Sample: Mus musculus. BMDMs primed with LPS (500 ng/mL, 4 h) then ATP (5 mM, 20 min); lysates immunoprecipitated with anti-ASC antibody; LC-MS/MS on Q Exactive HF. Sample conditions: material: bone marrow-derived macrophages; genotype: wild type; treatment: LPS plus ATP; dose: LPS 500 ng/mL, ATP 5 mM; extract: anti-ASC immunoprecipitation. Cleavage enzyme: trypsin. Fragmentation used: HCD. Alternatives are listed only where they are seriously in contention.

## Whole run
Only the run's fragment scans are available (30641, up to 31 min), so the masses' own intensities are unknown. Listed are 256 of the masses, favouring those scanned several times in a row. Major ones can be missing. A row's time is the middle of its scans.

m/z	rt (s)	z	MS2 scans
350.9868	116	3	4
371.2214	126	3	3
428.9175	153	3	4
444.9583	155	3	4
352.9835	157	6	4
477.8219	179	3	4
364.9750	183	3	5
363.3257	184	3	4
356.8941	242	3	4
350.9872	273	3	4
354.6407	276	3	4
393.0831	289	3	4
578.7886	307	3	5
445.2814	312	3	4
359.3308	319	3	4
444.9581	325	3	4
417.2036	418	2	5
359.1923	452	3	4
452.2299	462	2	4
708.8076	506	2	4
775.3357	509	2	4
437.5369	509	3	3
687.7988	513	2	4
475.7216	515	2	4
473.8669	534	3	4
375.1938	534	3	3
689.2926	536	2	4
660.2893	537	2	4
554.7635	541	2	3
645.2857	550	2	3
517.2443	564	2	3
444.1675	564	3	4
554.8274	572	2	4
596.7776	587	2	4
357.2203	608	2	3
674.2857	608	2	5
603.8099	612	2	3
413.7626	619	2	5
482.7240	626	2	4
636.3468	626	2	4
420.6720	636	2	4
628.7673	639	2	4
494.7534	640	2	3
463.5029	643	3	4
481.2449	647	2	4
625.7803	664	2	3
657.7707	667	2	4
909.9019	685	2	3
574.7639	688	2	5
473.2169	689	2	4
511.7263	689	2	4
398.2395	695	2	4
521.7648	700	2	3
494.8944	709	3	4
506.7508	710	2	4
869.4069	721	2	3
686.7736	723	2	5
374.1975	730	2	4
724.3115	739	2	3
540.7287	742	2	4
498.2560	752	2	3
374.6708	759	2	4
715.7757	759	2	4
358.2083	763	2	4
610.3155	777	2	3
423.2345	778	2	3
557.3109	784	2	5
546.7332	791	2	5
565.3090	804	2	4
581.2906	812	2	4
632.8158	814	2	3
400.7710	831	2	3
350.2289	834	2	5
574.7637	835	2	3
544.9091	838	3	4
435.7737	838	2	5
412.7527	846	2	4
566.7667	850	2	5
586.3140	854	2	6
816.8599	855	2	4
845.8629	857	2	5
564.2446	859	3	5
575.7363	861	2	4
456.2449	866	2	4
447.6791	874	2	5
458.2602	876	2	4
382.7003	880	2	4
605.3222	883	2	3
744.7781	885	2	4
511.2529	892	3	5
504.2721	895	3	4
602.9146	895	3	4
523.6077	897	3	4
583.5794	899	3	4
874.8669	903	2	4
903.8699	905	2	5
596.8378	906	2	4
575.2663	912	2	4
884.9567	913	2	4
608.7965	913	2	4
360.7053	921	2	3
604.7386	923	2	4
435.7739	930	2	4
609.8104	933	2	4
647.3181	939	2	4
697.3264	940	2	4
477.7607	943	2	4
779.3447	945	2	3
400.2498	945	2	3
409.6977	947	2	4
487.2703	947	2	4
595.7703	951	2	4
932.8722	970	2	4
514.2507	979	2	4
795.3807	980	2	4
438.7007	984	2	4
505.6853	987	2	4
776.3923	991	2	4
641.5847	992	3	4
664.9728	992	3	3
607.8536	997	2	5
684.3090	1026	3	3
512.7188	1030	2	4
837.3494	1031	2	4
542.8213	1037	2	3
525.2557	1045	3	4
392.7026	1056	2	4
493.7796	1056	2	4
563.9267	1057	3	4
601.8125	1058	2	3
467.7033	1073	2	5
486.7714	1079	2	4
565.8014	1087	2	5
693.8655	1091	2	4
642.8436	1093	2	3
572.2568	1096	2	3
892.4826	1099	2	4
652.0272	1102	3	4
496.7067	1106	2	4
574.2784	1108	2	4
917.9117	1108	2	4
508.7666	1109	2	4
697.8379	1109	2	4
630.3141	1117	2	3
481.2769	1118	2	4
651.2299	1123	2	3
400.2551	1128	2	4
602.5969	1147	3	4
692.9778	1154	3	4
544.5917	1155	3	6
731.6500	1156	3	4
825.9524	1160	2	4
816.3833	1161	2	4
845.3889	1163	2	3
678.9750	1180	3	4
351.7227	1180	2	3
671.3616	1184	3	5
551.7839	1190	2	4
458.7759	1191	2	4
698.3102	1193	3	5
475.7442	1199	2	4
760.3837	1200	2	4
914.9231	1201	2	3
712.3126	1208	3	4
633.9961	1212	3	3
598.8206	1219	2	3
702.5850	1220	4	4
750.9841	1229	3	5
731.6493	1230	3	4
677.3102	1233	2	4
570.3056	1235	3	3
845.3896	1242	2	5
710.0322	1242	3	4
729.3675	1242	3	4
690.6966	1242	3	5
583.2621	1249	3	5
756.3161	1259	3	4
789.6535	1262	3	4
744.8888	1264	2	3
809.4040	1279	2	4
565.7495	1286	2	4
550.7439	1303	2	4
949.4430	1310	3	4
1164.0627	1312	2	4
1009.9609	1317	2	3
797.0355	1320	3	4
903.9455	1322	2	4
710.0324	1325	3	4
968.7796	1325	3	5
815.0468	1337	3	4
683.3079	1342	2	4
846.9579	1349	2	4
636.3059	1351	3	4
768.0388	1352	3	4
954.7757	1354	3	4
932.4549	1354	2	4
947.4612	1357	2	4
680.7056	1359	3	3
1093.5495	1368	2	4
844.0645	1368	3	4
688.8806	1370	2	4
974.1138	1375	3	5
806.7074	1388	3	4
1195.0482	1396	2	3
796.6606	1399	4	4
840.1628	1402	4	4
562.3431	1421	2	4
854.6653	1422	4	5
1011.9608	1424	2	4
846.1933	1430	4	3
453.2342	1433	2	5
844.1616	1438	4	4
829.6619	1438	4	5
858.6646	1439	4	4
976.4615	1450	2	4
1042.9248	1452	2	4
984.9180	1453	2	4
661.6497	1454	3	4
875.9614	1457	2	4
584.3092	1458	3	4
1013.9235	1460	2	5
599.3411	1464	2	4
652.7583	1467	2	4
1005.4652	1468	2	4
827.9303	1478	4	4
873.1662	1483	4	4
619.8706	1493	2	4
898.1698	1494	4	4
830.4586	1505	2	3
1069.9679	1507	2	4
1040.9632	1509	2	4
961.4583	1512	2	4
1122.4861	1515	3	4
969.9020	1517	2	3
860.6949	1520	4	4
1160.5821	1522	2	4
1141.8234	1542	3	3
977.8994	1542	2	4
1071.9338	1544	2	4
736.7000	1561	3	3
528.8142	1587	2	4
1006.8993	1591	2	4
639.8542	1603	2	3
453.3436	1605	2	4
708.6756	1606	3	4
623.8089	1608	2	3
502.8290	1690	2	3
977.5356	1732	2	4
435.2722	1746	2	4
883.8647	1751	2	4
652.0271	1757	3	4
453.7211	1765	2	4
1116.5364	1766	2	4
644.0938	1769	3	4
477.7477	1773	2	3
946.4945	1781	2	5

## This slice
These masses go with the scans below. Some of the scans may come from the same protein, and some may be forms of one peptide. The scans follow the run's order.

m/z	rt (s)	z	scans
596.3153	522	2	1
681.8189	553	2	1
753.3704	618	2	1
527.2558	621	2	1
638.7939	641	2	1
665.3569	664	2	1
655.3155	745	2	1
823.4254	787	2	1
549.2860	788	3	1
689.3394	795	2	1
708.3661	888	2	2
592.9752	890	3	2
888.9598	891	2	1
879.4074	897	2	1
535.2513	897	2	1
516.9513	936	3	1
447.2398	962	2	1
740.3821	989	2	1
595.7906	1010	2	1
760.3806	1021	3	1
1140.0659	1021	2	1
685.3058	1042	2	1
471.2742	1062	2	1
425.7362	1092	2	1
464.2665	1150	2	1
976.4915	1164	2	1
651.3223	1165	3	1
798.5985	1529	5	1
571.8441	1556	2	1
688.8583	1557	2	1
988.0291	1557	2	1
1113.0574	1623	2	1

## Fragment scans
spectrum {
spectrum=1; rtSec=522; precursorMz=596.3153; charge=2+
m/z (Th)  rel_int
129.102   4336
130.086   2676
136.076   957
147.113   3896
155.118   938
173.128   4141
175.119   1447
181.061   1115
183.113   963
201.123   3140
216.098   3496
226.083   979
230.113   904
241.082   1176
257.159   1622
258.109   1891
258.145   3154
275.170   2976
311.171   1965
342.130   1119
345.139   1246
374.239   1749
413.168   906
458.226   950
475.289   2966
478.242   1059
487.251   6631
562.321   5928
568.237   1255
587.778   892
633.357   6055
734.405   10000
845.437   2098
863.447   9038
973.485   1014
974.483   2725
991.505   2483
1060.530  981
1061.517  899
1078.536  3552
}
Candidates:
1) LSQETASTVQK - 99%
Source protein: Microtubule-actin cross-linking factor 1, isoforms 1/2/3/4 (Macf1, Q9QXZ0)
Peak annotations:
mz,ion
147.113,y1
275.170,y2
374.239,y3
475.289,y4
562.321,y5
633.357,y6
734.405,y7
863.447,y8
991.505,y9
1078.536,y10
201.123,b2
458.226,b4
129.102,y1-H2O
130.086,y1-NH3
257.159,y2-H2O
258.145,y2-NH3
845.437,y8-H2O
974.483,y9-NH3
487.251,y9-H2O^2
1060.530,y10-H2O
1061.517,y10-NH3
183.113,b2-H2O
311.171,b3-H2O
173.128,a2
216.098,int(SQ)
230.113,int(QE-CO)
258.109,int(QE)
345.139,int(SQE)

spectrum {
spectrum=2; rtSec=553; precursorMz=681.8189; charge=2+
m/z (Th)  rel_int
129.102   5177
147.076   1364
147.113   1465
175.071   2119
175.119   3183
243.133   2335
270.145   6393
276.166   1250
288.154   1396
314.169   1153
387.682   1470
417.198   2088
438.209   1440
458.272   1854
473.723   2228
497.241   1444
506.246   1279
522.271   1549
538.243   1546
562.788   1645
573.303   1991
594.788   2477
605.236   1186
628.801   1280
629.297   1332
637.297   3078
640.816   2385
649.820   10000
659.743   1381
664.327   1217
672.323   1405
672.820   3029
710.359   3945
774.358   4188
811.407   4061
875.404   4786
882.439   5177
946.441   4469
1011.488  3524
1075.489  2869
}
Candidates:
1) SSLEATHDM[Oxidation]VTR - 99%
Source protein: Microtubule-actin cross-linking factor 1, isoforms 1/2/3/4 (Macf1, Q9QXZ0)
Peak annotations:
mz,ion
175.119,y1
276.166,y2
522.271,y4
637.297,y5
774.358,y6
387.682,y6^2
875.404,y7
438.209,y7^2
946.441,y8
473.723,y8^2
1075.489,y9
538.243,y9^2
594.788,y10^2
175.071,b2
288.154,b3
417.198,b4
458.272,y4-CH4SO
573.303,y5-CH4SO
710.359,y6-CH4SO
811.407,y7-CH4SO
882.439,y8-CH4SO
1011.488,y9-CH4SO
506.246,y9-CH4SO^2
562.788,y10-CH4SO^2
629.297,y11-H2O^2
270.145,b3-H2O
147.076,a2
649.820,p-CH4SO^2
672.820,p-H2O^2
243.133,int(LE)
314.169,int(LEA)

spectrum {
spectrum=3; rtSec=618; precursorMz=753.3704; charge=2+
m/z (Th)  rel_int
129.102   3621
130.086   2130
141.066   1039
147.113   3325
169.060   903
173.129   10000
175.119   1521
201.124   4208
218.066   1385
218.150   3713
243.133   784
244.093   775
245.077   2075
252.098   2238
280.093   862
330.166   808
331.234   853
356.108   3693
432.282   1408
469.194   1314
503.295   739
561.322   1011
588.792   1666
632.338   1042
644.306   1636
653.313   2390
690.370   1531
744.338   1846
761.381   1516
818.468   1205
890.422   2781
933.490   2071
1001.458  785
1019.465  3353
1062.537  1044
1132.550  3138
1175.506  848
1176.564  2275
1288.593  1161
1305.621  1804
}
Candidates:
1) SLENEDKEETLAK - 99%
Source protein: Microtubule-actin cross-linking factor 1, isoforms 1/2/3/4 (Macf1, Q9QXZ0)
Peak annotations:
mz,ion
147.113,y1
218.150,y2
331.234,y3
432.282,y4
561.322,y5
690.370,y6
818.468,y7
933.490,y8
1062.537,y9
588.792,y10^2
1305.621,y11
653.313,y11^2
201.124,b2
330.166,b3
1175.506,b10
1288.593,b11
129.102,y1-H2O
130.086,y1-NH3
644.306,y11-H2O^2
173.129,a2
243.133,int(LE)
244.093,int(EN)
245.077,int(ED)

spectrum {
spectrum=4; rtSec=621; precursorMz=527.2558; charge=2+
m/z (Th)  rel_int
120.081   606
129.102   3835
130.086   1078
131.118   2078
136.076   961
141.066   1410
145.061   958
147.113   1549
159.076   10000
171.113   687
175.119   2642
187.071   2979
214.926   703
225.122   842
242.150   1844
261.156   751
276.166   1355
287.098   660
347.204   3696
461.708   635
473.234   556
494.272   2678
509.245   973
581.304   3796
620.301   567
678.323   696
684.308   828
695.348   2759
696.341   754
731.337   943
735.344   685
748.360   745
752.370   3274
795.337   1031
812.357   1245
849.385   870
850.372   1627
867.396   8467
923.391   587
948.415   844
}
Candidates:
1) LQQFM[Oxidation]ENK - 99%
Source protein: Microtubule-actin cross-linking factor 1, isoforms 1/2/3/4 (Macf1, Q9QXZ0)
Peak annotations:
mz,ion
147.113,y1
261.156,y2
684.308,y5
812.357,y6
242.150,b2
129.102,y1-H2O
130.086,y1-NH3
473.234,y4-CH4SO
620.301,y5-CH4SO
748.360,y6-CH4SO
795.337,y6-NH3
923.391,y7-NH3
461.708,y7-H2O^2
225.122,b2-NH3
120.081,imm(F)

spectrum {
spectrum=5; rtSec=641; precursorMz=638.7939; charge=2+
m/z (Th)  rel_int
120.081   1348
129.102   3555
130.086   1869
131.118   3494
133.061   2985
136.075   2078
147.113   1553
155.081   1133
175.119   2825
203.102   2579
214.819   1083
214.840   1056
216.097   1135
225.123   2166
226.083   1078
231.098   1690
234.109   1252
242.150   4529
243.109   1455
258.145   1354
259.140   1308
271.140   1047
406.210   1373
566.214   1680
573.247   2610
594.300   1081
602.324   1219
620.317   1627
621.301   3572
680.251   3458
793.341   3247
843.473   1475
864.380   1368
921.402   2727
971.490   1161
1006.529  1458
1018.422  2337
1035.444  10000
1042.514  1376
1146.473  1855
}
Candidates:
1) IQNGALNC[+58.0055]EEK - 90%
Source protein: Microtubule-actin cross-linking factor 1, isoforms 1/2/3/4 (Macf1, Q9QXZ0)
Peak annotations:
mz,ion
147.113,y1
566.214,y4
680.251,y5
793.341,y6
864.380,y7
921.402,y8
1035.444,y9
242.150,b2
129.102,y1-H2O
130.086,y1-NH3
258.145,y2-H2O
1018.422,y9-NH3
1146.473,y10-NH3
573.247,y10-H2O^2
225.123,b2-NH3
243.109,int(QN)

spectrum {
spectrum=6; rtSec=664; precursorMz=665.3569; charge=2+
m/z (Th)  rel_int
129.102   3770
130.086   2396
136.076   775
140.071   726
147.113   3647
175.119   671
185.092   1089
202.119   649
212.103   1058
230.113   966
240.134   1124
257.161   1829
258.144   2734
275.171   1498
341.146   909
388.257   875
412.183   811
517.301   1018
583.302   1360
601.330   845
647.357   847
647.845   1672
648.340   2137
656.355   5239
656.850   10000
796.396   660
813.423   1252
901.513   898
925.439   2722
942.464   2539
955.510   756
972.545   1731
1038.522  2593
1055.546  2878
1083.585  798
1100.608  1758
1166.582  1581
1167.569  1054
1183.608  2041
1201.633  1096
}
Candidates:
1) QTQALRDELQK - 98%
Source protein: Microtubule-actin cross-linking factor 1, isoforms 1/2/3/4 (Macf1, Q9QXZ0)
Peak annotations:
mz,ion
147.113,y1
275.171,y2
388.257,y3
517.301,y4
901.513,y7
972.545,y8
1100.608,y9
601.330,y10^2
230.113,b2
813.423,b7
942.464,b8
1055.546,b9
1183.608,b10
129.102,y1-H2O
130.086,y1-NH3
257.161,y2-H2O
258.144,y2-NH3
955.510,y8-NH3
1083.585,y9-NH3
212.103,b2-H2O
341.146,b3-NH3
412.183,b4-NH3
796.396,b7-NH3
925.439,b8-NH3
1038.522,b9-NH3
1166.582,b10-NH3
583.302,b10-H2O^2
202.119,a2
656.355,p-H2O^2
656.850,p-NH3^2

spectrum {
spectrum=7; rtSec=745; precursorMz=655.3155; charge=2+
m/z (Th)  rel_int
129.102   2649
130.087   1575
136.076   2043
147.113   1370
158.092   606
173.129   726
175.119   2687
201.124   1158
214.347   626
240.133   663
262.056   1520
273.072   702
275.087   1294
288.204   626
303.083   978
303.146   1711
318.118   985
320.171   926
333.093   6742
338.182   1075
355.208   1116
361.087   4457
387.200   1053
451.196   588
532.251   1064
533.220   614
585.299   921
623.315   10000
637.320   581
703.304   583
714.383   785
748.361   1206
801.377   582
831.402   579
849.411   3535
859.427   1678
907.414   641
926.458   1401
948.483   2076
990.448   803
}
Candidates:
1) YRPDLVDM[Oxidation]ER - 90%
Source protein: Microtubule-actin cross-linking factor 1, isoforms 1/2/3/4 (Macf1, Q9QXZ0)
Peak annotations:
mz,ion
175.119,y1
451.196,y3
990.448,y8
320.171,b2
532.251,b4
859.427,b7
158.092,y1-NH3
387.200,y3-CH4SO
926.458,y8-CH4SO
303.146,b2-NH3
623.315,p-CH4SO^2
136.076,imm(Y)

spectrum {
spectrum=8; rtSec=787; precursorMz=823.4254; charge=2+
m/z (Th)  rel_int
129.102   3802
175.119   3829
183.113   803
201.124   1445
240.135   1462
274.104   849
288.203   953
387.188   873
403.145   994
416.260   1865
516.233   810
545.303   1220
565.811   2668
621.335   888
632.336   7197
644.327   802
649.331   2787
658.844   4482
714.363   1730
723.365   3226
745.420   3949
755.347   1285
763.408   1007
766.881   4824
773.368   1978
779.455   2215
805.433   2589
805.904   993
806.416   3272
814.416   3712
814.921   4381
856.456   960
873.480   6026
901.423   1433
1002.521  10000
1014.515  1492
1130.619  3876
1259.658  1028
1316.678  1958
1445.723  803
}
Candidates:
1) LSEGEKEQISEQLR - 99%
Source protein: Microtubule-actin cross-linking factor 1, isoforms 1/2/3/4 (Macf1, Q9QXZ0)
Peak annotations:
mz,ion
175.119,y1
288.203,y2
416.260,y3
545.303,y4
632.336,y5
745.420,y6
873.480,y7
1002.521,y8
1130.619,y9
565.811,y9^2
1259.658,y10
1316.678,y11
658.844,y11^2
1445.723,y12
723.365,y12^2
766.881,y13^2
201.124,b2
387.188,b4
516.233,b5
644.327,b6
773.368,b7
901.423,b8
1014.515,b9
856.456,y7-NH3
714.363,y12-H2O^2
183.113,b2-H2O
814.416,p-H2O^2
274.104,int(SEG)
403.145,int(SEGE)
814.921,p-H2O^2 iso1

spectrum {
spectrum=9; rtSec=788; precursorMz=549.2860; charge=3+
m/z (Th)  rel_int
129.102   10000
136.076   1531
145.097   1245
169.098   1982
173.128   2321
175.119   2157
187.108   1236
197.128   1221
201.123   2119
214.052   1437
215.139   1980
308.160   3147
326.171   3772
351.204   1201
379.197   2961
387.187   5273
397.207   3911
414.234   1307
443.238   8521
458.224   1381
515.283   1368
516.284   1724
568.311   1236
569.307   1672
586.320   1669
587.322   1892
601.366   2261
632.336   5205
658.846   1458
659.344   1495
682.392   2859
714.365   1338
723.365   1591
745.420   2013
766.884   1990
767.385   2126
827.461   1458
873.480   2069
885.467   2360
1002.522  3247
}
Same neutral mass as scan 8, at another charge and at about the same time. The peaks in common include scan 8's y1, y5, y6, y7, y8, y11^2, y12^2 and y13^2.
Candidates:
1) LSEGEKEQISEQLR - 99%
Source protein: Microtubule-actin cross-linking factor 1, isoforms 1/2/3/4 (Macf1, Q9QXZ0)
Peak annotations:
mz,ion
175.119,y1
632.336,y5
745.420,y6
873.480,y7
1002.522,y8
658.846,y11^2
723.365,y12^2
766.884,y13^2
201.123,b2
387.187,b4
308.160,y5-NH3^2
714.365,y12-H2O^2
173.128,a2
458.224,int(EQIS)
659.344,y11^2 iso1
767.385,y13^2 iso1

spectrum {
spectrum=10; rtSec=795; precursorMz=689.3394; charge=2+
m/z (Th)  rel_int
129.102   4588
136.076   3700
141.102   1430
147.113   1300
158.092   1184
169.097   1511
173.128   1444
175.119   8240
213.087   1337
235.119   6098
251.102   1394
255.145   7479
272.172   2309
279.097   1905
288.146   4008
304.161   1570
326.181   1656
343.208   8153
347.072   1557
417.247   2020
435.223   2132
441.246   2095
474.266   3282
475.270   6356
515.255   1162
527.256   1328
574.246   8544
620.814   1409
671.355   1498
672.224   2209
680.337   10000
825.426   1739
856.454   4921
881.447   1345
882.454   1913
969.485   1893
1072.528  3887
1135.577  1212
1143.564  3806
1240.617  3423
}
Candidates:
1) HPASEPNLDLER - 99%
Source protein: Microtubule-actin cross-linking factor 1, isoforms 1/2/3/4 (Macf1, Q9QXZ0)
Peak annotations:
mz,ion
175.119,y1
304.161,y2
417.247,y3
856.454,y7
1072.528,y9
1143.564,y10
1240.617,y11
620.814,y11^2
235.119,b2
158.092,y1-NH3
288.146,b3-H2O
680.337,p-H2O^2
141.102,int(PA-CO)
169.097,int(PA)

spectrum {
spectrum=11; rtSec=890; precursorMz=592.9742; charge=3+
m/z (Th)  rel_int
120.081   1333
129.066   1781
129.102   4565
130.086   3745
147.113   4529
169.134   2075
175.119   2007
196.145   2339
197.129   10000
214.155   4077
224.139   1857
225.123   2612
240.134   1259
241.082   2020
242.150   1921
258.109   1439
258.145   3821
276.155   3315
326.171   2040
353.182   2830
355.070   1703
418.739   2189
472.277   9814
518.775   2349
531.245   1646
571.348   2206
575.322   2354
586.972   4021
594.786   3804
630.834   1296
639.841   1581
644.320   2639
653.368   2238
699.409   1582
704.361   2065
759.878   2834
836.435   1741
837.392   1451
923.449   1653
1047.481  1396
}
Candidates:
1) QLQEELAEHQVPVEK - 99%
Source protein: Microtubule-actin cross-linking factor 1, isoforms 1/2/3/4 (Macf1, Q9QXZ0)
Peak annotations:
mz,ion
147.113,y1
276.155,y2
472.277,y4
571.348,y5
699.409,y6
418.739,y7^2
518.775,y9^2
575.322,y10^2
639.841,y11^2
704.361,y12^2
242.150,b2
129.102,y1-H2O
130.086,y1-NH3
258.145,y2-H2O
630.834,y11-H2O^2
759.878,y13-NH3^2
224.139,b2-H2O
225.123,b2-NH3
353.182,b3-NH3
923.449,b8-H2O
531.245,b9-NH3^2
594.786,b10-H2O^2
644.320,b11-H2O^2
214.155,a2
586.972,p-H2O^3
169.134,int(VP-CO)
197.129,int(VP)
258.109,int(QE)
326.171,int(PVE)

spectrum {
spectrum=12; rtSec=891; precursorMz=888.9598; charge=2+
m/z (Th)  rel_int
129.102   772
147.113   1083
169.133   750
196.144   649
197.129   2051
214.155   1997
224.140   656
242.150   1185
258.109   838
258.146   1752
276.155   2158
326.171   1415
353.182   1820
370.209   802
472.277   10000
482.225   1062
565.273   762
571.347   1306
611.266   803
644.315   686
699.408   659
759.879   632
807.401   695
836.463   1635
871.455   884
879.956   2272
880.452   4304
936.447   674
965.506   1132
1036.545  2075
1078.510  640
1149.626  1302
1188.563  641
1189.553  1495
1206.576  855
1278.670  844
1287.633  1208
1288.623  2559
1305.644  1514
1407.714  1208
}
Same neutral mass as scan 11, in a different charge state and at about the same time. The peaks in common include scan 11's b2, y1, y2, y4, y5 and y6.
Candidates:
1) QLQEELAEHQVPVEK - 99%
Source protein: Microtubule-actin cross-linking factor 1, isoforms 1/2/3/4 (Macf1, Q9QXZ0)
Peak annotations:
mz,ion
147.113,y1
276.155,y2
472.277,y4
571.347,y5
699.408,y6
836.463,y7
965.506,y8
1036.545,y9
1149.626,y10
1278.670,y11
1407.714,y12
242.150,b2
370.209,b3
1078.510,b9
1206.576,b10
1305.644,b11
129.102,y1-H2O
258.146,y2-H2O
759.879,y13-NH3^2
224.140,b2-H2O
353.182,b3-NH3
482.225,b4-NH3
611.266,b5-NH3
1188.563,b10-H2O
1189.553,b10-NH3
1287.633,b11-H2O
1288.623,b11-NH3
644.315,b11-H2O^2
807.401,b14-NH3^2
214.155,a2
879.956,p-H2O^2
880.452,p-NH3^2
169.133,int(VP-CO)
197.129,int(VP)
258.109,int(QE)
326.171,int(PVE)

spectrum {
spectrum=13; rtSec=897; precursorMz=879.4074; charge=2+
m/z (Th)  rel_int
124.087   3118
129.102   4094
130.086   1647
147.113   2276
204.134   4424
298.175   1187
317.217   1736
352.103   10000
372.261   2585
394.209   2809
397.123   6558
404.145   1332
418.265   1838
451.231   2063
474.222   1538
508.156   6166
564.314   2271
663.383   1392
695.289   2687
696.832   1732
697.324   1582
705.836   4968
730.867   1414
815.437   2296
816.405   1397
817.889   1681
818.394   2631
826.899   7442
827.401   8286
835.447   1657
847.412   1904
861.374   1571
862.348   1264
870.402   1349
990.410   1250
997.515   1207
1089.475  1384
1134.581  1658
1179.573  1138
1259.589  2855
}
Candidates:
1) M[Oxidation]SQNFHTSYVETLGK - 90%
Source protein: Microtubule-actin cross-linking factor 1, isoforms 1/2/3/4 (Macf1, Q9QXZ0)
Peak annotations:
mz,ion
147.113,y1
204.134,y2
317.217,y3
418.265,y4
997.515,y9
1134.581,y10
862.348,b7
129.102,y1-H2O
130.086,y1-NH3
847.412,p-CH4SO^2
870.402,p-H2O^2

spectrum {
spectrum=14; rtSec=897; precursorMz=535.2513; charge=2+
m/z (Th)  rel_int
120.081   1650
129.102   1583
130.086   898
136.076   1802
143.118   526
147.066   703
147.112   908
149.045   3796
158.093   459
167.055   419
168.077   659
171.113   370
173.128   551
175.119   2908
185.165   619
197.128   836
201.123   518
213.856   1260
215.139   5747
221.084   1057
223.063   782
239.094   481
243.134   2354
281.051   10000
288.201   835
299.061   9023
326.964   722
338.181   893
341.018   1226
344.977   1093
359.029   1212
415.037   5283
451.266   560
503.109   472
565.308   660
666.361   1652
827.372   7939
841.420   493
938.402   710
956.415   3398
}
Candidates:
1) LEC[+58.0055]TNLYR - 90%
Source protein: Microtubule-actin cross-linking factor 1, isoforms 1/2/3/4 (Macf1, Q9QXZ0)
Peak annotations:
mz,ion
175.119,y1
338.181,y2
451.266,y3
565.308,y4
666.361,y5
827.372,y6
956.415,y7
243.134,b2
158.093,y1-NH3
938.402,y7-H2O
215.139,a2
136.076,imm(Y)

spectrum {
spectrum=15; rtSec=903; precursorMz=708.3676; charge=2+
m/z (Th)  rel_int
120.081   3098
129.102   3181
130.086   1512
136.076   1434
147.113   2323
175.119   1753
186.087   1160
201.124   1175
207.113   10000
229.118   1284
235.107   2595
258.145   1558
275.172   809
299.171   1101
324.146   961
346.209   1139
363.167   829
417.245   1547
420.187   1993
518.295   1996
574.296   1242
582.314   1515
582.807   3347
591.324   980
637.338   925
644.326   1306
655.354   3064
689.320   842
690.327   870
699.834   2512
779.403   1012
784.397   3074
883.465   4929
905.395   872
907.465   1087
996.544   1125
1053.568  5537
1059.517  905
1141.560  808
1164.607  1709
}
Candidates:
1) SFQGLVEHTAAQK - 99%
Source protein: Microtubule-actin cross-linking factor 1, isoforms 1/2/3/4 (Macf1, Q9QXZ0)
Peak annotations:
mz,ion
147.113,y1
275.172,y2
346.209,y3
417.245,y4
518.295,y5
655.354,y6
784.397,y7
883.465,y8
996.544,y9
1053.568,y10
591.324,y11^2
235.107,b2
363.167,b3
420.187,b4
1141.560,b11
129.102,y1-H2O
130.086,y1-NH3
258.145,y2-NH3
637.338,y6-H2O
1164.607,y11-NH3
582.314,y11-H2O^2
582.807,y11-NH3^2
207.113,a2
186.087,int(QG)
201.124,int(VE-CO)
229.118,int(VE)
299.171,int(QGL)
120.081,imm(F)

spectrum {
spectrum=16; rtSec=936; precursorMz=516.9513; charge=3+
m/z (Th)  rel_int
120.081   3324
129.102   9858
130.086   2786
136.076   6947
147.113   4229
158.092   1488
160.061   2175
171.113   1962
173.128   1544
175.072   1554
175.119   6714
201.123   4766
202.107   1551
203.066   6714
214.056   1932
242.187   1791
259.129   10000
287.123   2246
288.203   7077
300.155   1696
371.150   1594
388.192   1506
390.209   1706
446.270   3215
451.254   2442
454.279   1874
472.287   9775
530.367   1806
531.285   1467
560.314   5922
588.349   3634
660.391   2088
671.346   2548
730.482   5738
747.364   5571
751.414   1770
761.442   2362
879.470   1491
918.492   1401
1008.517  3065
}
Candidates:
1) LGELKEQYAASLAR - 99%
Source protein: Microtubule-actin cross-linking factor 1, isoforms 1/2/3/4 (Macf1, Q9QXZ0)
Peak annotations:
mz,ion
175.119,y1
446.270,y4
588.349,y6
751.414,y7
879.470,y8
1008.517,y9
171.113,b2
300.155,b3
158.092,y1-NH3
136.076,imm(Y)

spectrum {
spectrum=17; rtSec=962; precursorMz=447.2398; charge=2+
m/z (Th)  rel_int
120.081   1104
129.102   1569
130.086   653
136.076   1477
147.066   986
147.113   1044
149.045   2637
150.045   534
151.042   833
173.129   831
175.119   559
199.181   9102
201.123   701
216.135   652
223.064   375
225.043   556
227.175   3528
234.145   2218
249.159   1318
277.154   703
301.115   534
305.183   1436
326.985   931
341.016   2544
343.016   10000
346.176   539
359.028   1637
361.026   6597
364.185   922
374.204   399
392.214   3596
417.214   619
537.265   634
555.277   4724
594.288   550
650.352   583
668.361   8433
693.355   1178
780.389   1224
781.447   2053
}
Candidates:
1) LSVDNAFK - 90%
Source protein: Microtubule-actin cross-linking factor 1, isoforms 1/2/3/4 (Macf1, Q9QXZ0)
Peak annotations:
mz,ion
147.113,y1
594.288,y5
693.355,y6
780.389,y7
201.123,b2
129.102,y1-H2O
130.086,y1-NH3
277.154,y2-NH3
173.129,a2
120.081,imm(F)

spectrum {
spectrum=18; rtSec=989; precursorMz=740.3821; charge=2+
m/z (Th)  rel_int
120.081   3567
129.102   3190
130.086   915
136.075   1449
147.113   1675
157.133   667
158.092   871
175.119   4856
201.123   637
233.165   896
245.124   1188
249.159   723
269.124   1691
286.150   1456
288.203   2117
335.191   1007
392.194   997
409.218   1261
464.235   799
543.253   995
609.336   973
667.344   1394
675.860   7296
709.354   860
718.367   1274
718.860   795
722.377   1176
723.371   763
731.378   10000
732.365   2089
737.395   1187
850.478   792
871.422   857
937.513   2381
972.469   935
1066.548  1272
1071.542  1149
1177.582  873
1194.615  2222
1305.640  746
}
Candidates:
1) ERQESLQTVFSR - 99%
Source protein: Microtubule-actin cross-linking factor 1, isoforms 1/2/3/4 (Macf1, Q9QXZ0)
Peak annotations:
mz,ion
175.119,y1
409.218,y3
609.336,y5
737.395,y6
850.478,y7
937.513,y8
1066.548,y9
1194.615,y10
675.860,y11^2
286.150,b2
543.253,b4
871.422,b7
972.469,b8
1071.542,b9
1305.640,b11
158.092,y1-NH3
245.124,y2-NH3
392.194,y3-NH3
1177.582,y10-NH3
667.344,y11-NH3^2
269.124,b2-NH3
731.378,p-H2O^2
201.123,int(SL)
120.081,imm(F)

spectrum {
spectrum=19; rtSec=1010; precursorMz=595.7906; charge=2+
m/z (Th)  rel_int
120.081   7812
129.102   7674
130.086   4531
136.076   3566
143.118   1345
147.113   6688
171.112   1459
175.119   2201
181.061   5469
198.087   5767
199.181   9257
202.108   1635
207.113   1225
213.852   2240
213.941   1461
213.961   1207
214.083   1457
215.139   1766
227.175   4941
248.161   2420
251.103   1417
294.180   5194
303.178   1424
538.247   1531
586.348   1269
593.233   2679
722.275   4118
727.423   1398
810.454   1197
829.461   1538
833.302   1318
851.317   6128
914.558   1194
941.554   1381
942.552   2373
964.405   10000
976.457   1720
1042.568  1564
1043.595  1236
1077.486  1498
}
Candidates:
1) LLLEEC[+58.0055]EQR - 90%
Source protein: Microtubule-actin cross-linking factor 1, isoforms 1/2/3/4 (Macf1, Q9QXZ0)
Peak annotations:
mz,ion
175.119,y1
303.178,y2
593.233,y4
722.275,y5
851.317,y6
964.405,y7
1077.486,y8
227.175,b2
833.302,y6-H2O
199.181,a2

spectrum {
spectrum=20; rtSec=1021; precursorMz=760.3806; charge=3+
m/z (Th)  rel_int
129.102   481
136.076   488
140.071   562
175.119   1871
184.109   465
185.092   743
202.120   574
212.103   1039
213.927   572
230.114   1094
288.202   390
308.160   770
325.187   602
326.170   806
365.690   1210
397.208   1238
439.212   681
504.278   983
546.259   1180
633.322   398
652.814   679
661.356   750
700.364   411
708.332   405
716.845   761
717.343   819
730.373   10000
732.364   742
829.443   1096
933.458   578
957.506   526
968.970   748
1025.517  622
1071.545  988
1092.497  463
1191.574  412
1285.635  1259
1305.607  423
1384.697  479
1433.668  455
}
Candidates:
1) QTLAATDGHVDVNQVPETLDR - 99%
Source protein: Microtubule-actin cross-linking factor 1, isoforms 1/2/3/4 (Macf1, Q9QXZ0)
Peak annotations:
mz,ion
175.119,y1
202.120,y3^2
504.278,y4
633.322,y5
730.373,y6
365.690,y6^2
829.443,y7
957.506,y8
1071.545,y9
1285.635,y11
1384.697,y12
933.458,y17^2
968.970,y18^2
1025.517,y19^2
230.114,b2
308.160,y5-H2O^2
212.103,b2-H2O
325.187,b3-H2O
326.170,b3-NH3
397.208,b4-NH3
439.212,b9-H2O^2
1092.497,b11-NH3
546.259,b11-H2O^2
1191.574,b12-NH3
1305.607,b13-NH3
652.814,b13-H2O^2
1433.668,b14-NH3
716.845,b14-H2O^2
717.343,b14-NH3^2

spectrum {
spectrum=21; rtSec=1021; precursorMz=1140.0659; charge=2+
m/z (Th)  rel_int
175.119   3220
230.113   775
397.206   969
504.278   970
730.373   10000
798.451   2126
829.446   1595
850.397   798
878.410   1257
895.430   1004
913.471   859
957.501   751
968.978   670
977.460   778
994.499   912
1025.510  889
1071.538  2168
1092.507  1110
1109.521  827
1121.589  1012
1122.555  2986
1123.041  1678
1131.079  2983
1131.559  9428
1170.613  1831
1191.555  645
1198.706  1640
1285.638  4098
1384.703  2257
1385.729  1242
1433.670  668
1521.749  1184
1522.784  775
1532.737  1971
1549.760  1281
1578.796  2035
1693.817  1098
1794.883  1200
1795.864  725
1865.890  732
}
Same neutral mass as scan 20, in a different charge state and at about the same time. Shared peaks include that scan's y6, y7, y8, y9, y11, y12, y18^2 and y19^2.
Candidates:
1) QTLAATDGHVDVNQVPETLDR - 99%
Source protein: Microtubule-actin cross-linking factor 1, isoforms 1/2/3/4 (Macf1, Q9QXZ0)
Peak annotations:
mz,ion
175.119,y1
504.278,y4
730.373,y6
829.446,y7
957.501,y8
1071.538,y9
1170.613,y10
1285.638,y11
1384.703,y12
1521.749,y13
1578.796,y14
1693.817,y15
1794.883,y16
1865.890,y17
968.978,y18^2
1025.510,y19^2
230.113,b2
895.430,b9
994.499,b10
1109.521,b11
1549.760,b15
397.206,b4-NH3
878.410,b9-NH3
977.460,b10-NH3
1092.507,b11-NH3
1191.555,b12-NH3
1433.670,b14-NH3
1532.737,b15-NH3
1131.079,p-H2O^2
1131.559,p-NH3^2

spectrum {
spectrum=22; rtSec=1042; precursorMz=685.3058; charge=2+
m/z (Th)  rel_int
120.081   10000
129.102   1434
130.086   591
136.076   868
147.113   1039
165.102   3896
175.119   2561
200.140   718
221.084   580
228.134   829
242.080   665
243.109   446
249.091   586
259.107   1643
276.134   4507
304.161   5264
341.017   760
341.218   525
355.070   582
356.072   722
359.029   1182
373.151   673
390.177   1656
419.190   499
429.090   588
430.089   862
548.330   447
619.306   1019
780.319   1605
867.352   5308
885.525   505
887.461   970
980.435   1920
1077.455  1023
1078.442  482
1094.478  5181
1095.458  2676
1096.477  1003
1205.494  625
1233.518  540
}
Candidates:
1) FQNLSC[+58.0055]SLDER - 90%
Source protein: Microtubule-actin cross-linking factor 1, isoforms 1/2/3/4 (Macf1, Q9QXZ0)
Peak annotations:
mz,ion
175.119,y1
304.161,y2
419.190,y3
619.306,y5
780.319,y6
867.352,y7
980.435,y8
1094.478,y9
276.134,b2
390.177,b3
1077.455,y9-NH3
259.107,b2-NH3
373.151,b3-NH3
200.140,int(NL-CO)
228.134,int(NL)
243.109,int(QN)
120.081,imm(F)

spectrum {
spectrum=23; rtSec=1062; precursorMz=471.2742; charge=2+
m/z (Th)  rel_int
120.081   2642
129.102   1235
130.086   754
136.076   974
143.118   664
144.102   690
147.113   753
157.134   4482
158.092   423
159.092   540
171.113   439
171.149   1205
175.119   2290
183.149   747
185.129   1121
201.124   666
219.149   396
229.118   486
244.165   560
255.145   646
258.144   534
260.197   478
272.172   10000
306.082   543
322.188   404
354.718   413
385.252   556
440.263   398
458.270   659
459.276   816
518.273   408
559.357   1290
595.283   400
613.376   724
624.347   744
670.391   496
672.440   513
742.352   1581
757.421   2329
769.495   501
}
Candidates:
1) AISGILDPR - 98%
Source protein: Microtubule-actin cross-linking factor 1, isoforms 1/2/3/4 (Macf1, Q9QXZ0)
Peak annotations:
mz,ion
175.119,y1
272.172,y2
670.391,y6
757.421,y7
185.129,b2
158.092,y1-NH3
255.145,y2-NH3
157.134,a2
244.165,a3
143.118,int(GI-CO)
171.113,int(GI)
201.124,int(IS)
229.118,int(LD)
258.144,int(ISG)

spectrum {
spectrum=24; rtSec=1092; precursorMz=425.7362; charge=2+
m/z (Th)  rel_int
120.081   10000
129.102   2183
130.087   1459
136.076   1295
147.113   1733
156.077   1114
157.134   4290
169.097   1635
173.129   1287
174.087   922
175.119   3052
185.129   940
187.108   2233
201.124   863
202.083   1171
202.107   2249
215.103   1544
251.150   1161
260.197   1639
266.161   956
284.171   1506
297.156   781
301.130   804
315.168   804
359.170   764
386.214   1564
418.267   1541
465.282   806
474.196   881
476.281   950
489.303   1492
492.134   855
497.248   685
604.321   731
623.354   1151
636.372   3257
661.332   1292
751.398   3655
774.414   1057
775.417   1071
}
Candidates:
1) VDFASALK - 99%
Source protein: Microtubule-actin cross-linking factor 1, isoforms 1/2/3/4 (Macf1, Q9QXZ0)
Peak annotations:
mz,ion
147.113,y1
260.197,y2
418.267,y4
489.303,y5
636.372,y6
751.398,y7
215.103,b2
129.102,y1-H2O
130.087,y1-NH3
201.124,y4-NH3^2
187.108,a2
157.134,int(AL-CO)
185.129,int(AL)
120.081,imm(F)

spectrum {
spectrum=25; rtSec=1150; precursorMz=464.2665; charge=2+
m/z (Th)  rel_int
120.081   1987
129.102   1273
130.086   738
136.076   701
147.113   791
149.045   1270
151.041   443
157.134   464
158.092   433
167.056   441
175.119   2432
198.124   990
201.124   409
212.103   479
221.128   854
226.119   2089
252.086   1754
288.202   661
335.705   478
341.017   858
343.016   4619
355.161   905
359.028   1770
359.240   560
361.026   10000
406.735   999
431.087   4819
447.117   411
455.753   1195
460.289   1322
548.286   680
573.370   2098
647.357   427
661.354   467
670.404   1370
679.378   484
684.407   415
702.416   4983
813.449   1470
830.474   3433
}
Candidates:
1) PQELTALR - 99%
Source protein: Microtubule-actin cross-linking factor 1, isoforms 1/2/3/4 (Macf1, Q9QXZ0)
Peak annotations:
mz,ion
175.119,y1
288.202,y2
359.240,y3
460.289,y4
573.370,y5
702.416,y6
830.474,y7
226.119,b2
355.161,b3
158.092,y1-NH3
684.407,y6-H2O
813.449,y7-NH3
406.735,y7-H2O^2
198.124,a2
455.753,p-NH3^2

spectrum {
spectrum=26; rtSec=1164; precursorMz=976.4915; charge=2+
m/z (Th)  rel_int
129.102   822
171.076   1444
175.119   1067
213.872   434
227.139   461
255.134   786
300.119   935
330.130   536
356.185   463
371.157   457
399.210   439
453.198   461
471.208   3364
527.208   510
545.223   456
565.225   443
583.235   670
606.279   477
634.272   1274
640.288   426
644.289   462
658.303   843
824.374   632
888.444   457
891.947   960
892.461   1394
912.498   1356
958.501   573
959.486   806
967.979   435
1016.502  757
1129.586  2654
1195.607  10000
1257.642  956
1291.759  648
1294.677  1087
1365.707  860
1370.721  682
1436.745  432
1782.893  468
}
Candidates:
1) LSQEEAVPADLSALESHR - 90%
Source protein: Microtubule-actin cross-linking factor 1, isoforms 1/2/3/4 (Macf1, Q9QXZ0)
Peak annotations:
mz,ion
175.119,y1
399.210,y3
912.498,y8
1195.607,y11
1294.677,y12
1365.707,y13
658.303,b6
640.288,b6-H2O
967.979,p-NH3^2
330.130,int(EEA)

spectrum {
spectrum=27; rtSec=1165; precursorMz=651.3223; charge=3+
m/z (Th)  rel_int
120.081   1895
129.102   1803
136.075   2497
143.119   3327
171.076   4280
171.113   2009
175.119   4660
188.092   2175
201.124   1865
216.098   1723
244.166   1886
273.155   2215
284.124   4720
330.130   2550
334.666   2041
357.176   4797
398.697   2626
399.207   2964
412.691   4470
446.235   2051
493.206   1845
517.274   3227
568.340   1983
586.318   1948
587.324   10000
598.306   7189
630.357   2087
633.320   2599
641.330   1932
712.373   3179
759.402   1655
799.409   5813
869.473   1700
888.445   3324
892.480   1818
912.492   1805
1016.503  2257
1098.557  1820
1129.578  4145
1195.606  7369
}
The same neutral mass as scan 26, in a different charge state and at about the same time. The peaks in common include scan 26's y1, y3, y8 and y11.
Candidates:
1) LSQEEAVPADLSALESHR - 90%
Source protein: Microtubule-actin cross-linking factor 1, isoforms 1/2/3/4 (Macf1, Q9QXZ0)
Peak annotations:
mz,ion
175.119,y1
399.207,y3
641.330,y5
712.373,y6
799.409,y7
912.492,y8
1098.557,y10
1195.606,y11
598.306,y11^2
201.124,b2
284.124,int(PAD)
330.130,int(EEA)

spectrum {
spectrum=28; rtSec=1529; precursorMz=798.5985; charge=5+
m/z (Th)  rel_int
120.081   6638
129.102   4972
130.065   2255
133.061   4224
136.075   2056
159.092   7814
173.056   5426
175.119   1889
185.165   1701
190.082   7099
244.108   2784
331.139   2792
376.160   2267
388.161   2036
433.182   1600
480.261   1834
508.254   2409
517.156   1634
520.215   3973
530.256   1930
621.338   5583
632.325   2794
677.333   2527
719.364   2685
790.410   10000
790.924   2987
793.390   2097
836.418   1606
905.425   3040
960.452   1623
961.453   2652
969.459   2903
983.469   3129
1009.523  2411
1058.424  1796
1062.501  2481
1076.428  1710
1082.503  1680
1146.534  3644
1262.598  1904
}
Candidates:
1) HQELLSQQQNFIVATQSVQSFLDQHSHNLTPEER - 90%
Source protein: Microtubule-actin cross-linking factor 1, isoforms 1/2/3/4 (Macf1, Q9QXZ0)
Peak annotations:
mz,ion
175.119,y1
530.256,y4
1082.503,y9
905.425,y15^2
969.459,y16^2
1062.501,y18^2
508.254,b4
621.338,b5
836.418,b7
677.333,b11^2
960.452,y16-H2O^2
120.081,imm(F)

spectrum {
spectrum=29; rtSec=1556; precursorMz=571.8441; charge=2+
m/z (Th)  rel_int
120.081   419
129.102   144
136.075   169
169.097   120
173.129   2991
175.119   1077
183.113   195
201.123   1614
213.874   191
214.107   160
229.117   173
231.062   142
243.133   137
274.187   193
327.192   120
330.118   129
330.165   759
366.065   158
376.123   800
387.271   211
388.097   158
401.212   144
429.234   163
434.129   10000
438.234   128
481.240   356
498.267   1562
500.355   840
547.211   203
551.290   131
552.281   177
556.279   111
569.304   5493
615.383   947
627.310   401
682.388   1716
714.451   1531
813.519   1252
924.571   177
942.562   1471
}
Candidates:
1) SLEVVDLLVR - 99%
Source protein: Microtubule-actin cross-linking factor 1, isoforms 1/2/3/4 (Macf1, Q9QXZ0)
Peak annotations:
mz,ion
175.119,y1
274.187,y2
387.271,y3
500.355,y4
615.383,y5
714.451,y6
813.519,y7
942.562,y8
201.123,b2
330.165,b3
429.234,b4
183.113,b2-H2O
173.129,a2

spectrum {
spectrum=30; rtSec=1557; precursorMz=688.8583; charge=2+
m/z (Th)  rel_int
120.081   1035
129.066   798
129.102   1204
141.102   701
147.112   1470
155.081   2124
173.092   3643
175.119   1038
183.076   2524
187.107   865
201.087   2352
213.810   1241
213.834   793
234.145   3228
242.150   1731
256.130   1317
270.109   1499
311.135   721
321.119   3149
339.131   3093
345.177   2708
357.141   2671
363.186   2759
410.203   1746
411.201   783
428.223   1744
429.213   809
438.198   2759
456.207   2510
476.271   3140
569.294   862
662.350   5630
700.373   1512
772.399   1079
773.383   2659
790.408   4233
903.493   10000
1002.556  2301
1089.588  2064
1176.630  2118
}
Candidates:
1) EASSVLQWLESK - 99%
Source protein: Microtubule-actin cross-linking factor 1, isoforms 1/2/3/4 (Macf1, Q9QXZ0)
Peak annotations:
mz,ion
147.112,y1
234.145,y2
363.186,y3
476.271,y4
662.350,y5
790.408,y6
903.493,y7
1002.556,y8
1089.588,y9
1176.630,y10
201.087,b2
129.102,y1-H2O
345.177,y3-H2O
772.399,y6-H2O
773.383,y6-NH3
183.076,b2-H2O
270.109,b3-H2O
357.141,b4-H2O
456.207,b5-H2O
569.294,b6-H2O
173.092,a2
187.107,int(SV)
242.150,int(LQ)
411.201,int(WLE-H2O)
429.213,int(WLE)

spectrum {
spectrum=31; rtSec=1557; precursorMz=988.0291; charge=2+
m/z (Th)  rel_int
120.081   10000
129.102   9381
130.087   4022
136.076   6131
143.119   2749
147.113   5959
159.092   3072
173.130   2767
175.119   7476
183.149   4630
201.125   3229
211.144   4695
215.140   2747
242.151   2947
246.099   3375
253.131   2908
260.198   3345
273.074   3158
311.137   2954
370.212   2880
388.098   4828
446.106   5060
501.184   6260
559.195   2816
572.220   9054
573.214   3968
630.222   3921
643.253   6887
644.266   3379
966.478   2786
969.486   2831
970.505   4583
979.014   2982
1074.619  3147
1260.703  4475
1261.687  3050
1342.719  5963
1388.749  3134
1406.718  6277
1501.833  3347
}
Against scan 30, this peptide measures about 598.34 Da heavier. The peaks in common include scan 30's y1. Shifted by that mass: scan 30's y4 to 1074.619 (y9 here), y5 to 1260.703 (y10 here), y6 to 1388.749 (y11 here), y7 to 1501.833 (y12 here).
Candidates:
1) EASSVLQWLESKEEVLK - 90%
Source protein: Microtubule-actin cross-linking factor 1, isoforms 1/2/3/4 (Macf1, Q9QXZ0)
Peak annotations:
mz,ion
147.113,y1
260.198,y2
1074.619,y9
1260.703,y10
1388.749,y11
1501.833,y12
129.102,y1-H2O
130.087,y1-NH3
979.014,p-H2O^2
159.092,imm(W)

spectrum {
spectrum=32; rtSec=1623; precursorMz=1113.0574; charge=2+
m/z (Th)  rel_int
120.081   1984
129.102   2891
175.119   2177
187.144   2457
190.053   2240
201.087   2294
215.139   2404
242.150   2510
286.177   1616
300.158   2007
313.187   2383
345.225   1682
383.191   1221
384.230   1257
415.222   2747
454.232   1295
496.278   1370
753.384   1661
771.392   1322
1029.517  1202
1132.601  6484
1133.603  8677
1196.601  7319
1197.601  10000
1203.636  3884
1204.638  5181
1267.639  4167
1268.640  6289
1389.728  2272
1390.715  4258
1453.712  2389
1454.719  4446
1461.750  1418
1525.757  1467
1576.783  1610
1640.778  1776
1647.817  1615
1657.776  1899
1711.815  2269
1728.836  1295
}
Candidates:
1) LQAALASTQQFQQMFDELR - 90%
Source protein: Microtubule-actin cross-linking factor 1, isoforms 1/2/3/4 (Macf1, Q9QXZ0)
Peak annotations:
mz,ion
175.119,y1
1657.776,y13
242.150,b2
313.187,b3
384.230,b4
120.081,imm(F)

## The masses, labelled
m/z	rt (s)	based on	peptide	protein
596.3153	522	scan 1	LSQETASTVQK	Macf1
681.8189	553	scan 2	SSLEATHDM[Oxidation]VTR	Macf1
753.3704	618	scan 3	SLENEDKEETLAK	Macf1
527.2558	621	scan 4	LQQFM[Oxidation]ENK	Macf1
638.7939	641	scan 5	IQNGALNC[+58.0055]EEK	Macf1
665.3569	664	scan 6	QTQALRDELQK	Macf1
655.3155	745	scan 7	YRPDLVDM[Oxidation]ER	Macf1
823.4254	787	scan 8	LSEGEKEQISEQLR	Macf1
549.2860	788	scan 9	LSEGEKEQISEQLR	Macf1
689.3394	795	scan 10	HPASEPNLDLER	Macf1
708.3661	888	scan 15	SFQGLVEHTAAQK	Macf1
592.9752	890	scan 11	QLQEELAEHQVPVEK	Macf1
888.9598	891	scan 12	QLQEELAEHQVPVEK	Macf1
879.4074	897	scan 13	M[Oxidation]SQNFHTSYVETLGK	Macf1
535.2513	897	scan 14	LEC[+58.0055]TNLYR	Macf1
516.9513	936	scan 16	LGELKEQYAASLAR	Macf1
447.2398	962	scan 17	LSVDNAFK	Macf1
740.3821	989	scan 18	ERQESLQTVFSR	Macf1
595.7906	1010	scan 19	LLLEEC[+58.0055]EQR	Macf1
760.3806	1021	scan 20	QTLAATDGHVDVNQVPETLDR	Macf1
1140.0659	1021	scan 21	QTLAATDGHVDVNQVPETLDR	Macf1
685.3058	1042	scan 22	FQNLSC[+58.0055]SLDER	Macf1
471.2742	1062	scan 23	AISGILDPR	Macf1
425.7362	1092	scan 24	VDFASALK	Macf1
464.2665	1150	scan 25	PQELTALR	Macf1
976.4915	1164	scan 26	LSQEEAVPADLSALESHR	Macf1
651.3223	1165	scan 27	LSQEEAVPADLSALESHR	Macf1
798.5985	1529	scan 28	HQELLSQQQNFIVATQSVQSFLDQHSHNLTPEER	Macf1
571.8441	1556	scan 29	SLEVVDLLVR	Macf1
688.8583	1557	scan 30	EASSVLQWLESK	Macf1
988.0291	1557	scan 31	EASSVLQWLESKEEVLK	Macf1
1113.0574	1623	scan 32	LQAALASTQQFQQMFDELR	Macf1

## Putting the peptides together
- Scans 1, 2, 3, 4, 5, 6, 7, 8, 9, 10, 11, 12, 13, 14, 15, 16, 17, 18, 19, 20, 21, 22, 23, 24, 25, 26, 27, 28, 29, 30, 31 and 32: 28 peptides of Microtubule-actin cross-linking factor 1, isoforms 1/2/3/4 (Macf1, Q9QXZ0). These scans cover residues 236-245, 436-446, 521-528, 646-660, 1035-1047, 1058-1066, 1180-1197, 1233-1244, 1499-1512, 2359-2367, 2506-2513, 2665-2672, 3057-3067, 3205-3214, 3541-3553, 3654-3661, 3749-3769, 3778-3811, 3818-3831, 3838-3848, 4008-4022, 4055-4065, 4129-4140, 4195-4202, 4417-4428, 4435-4451 and 4752-4770 of its 7354 residues.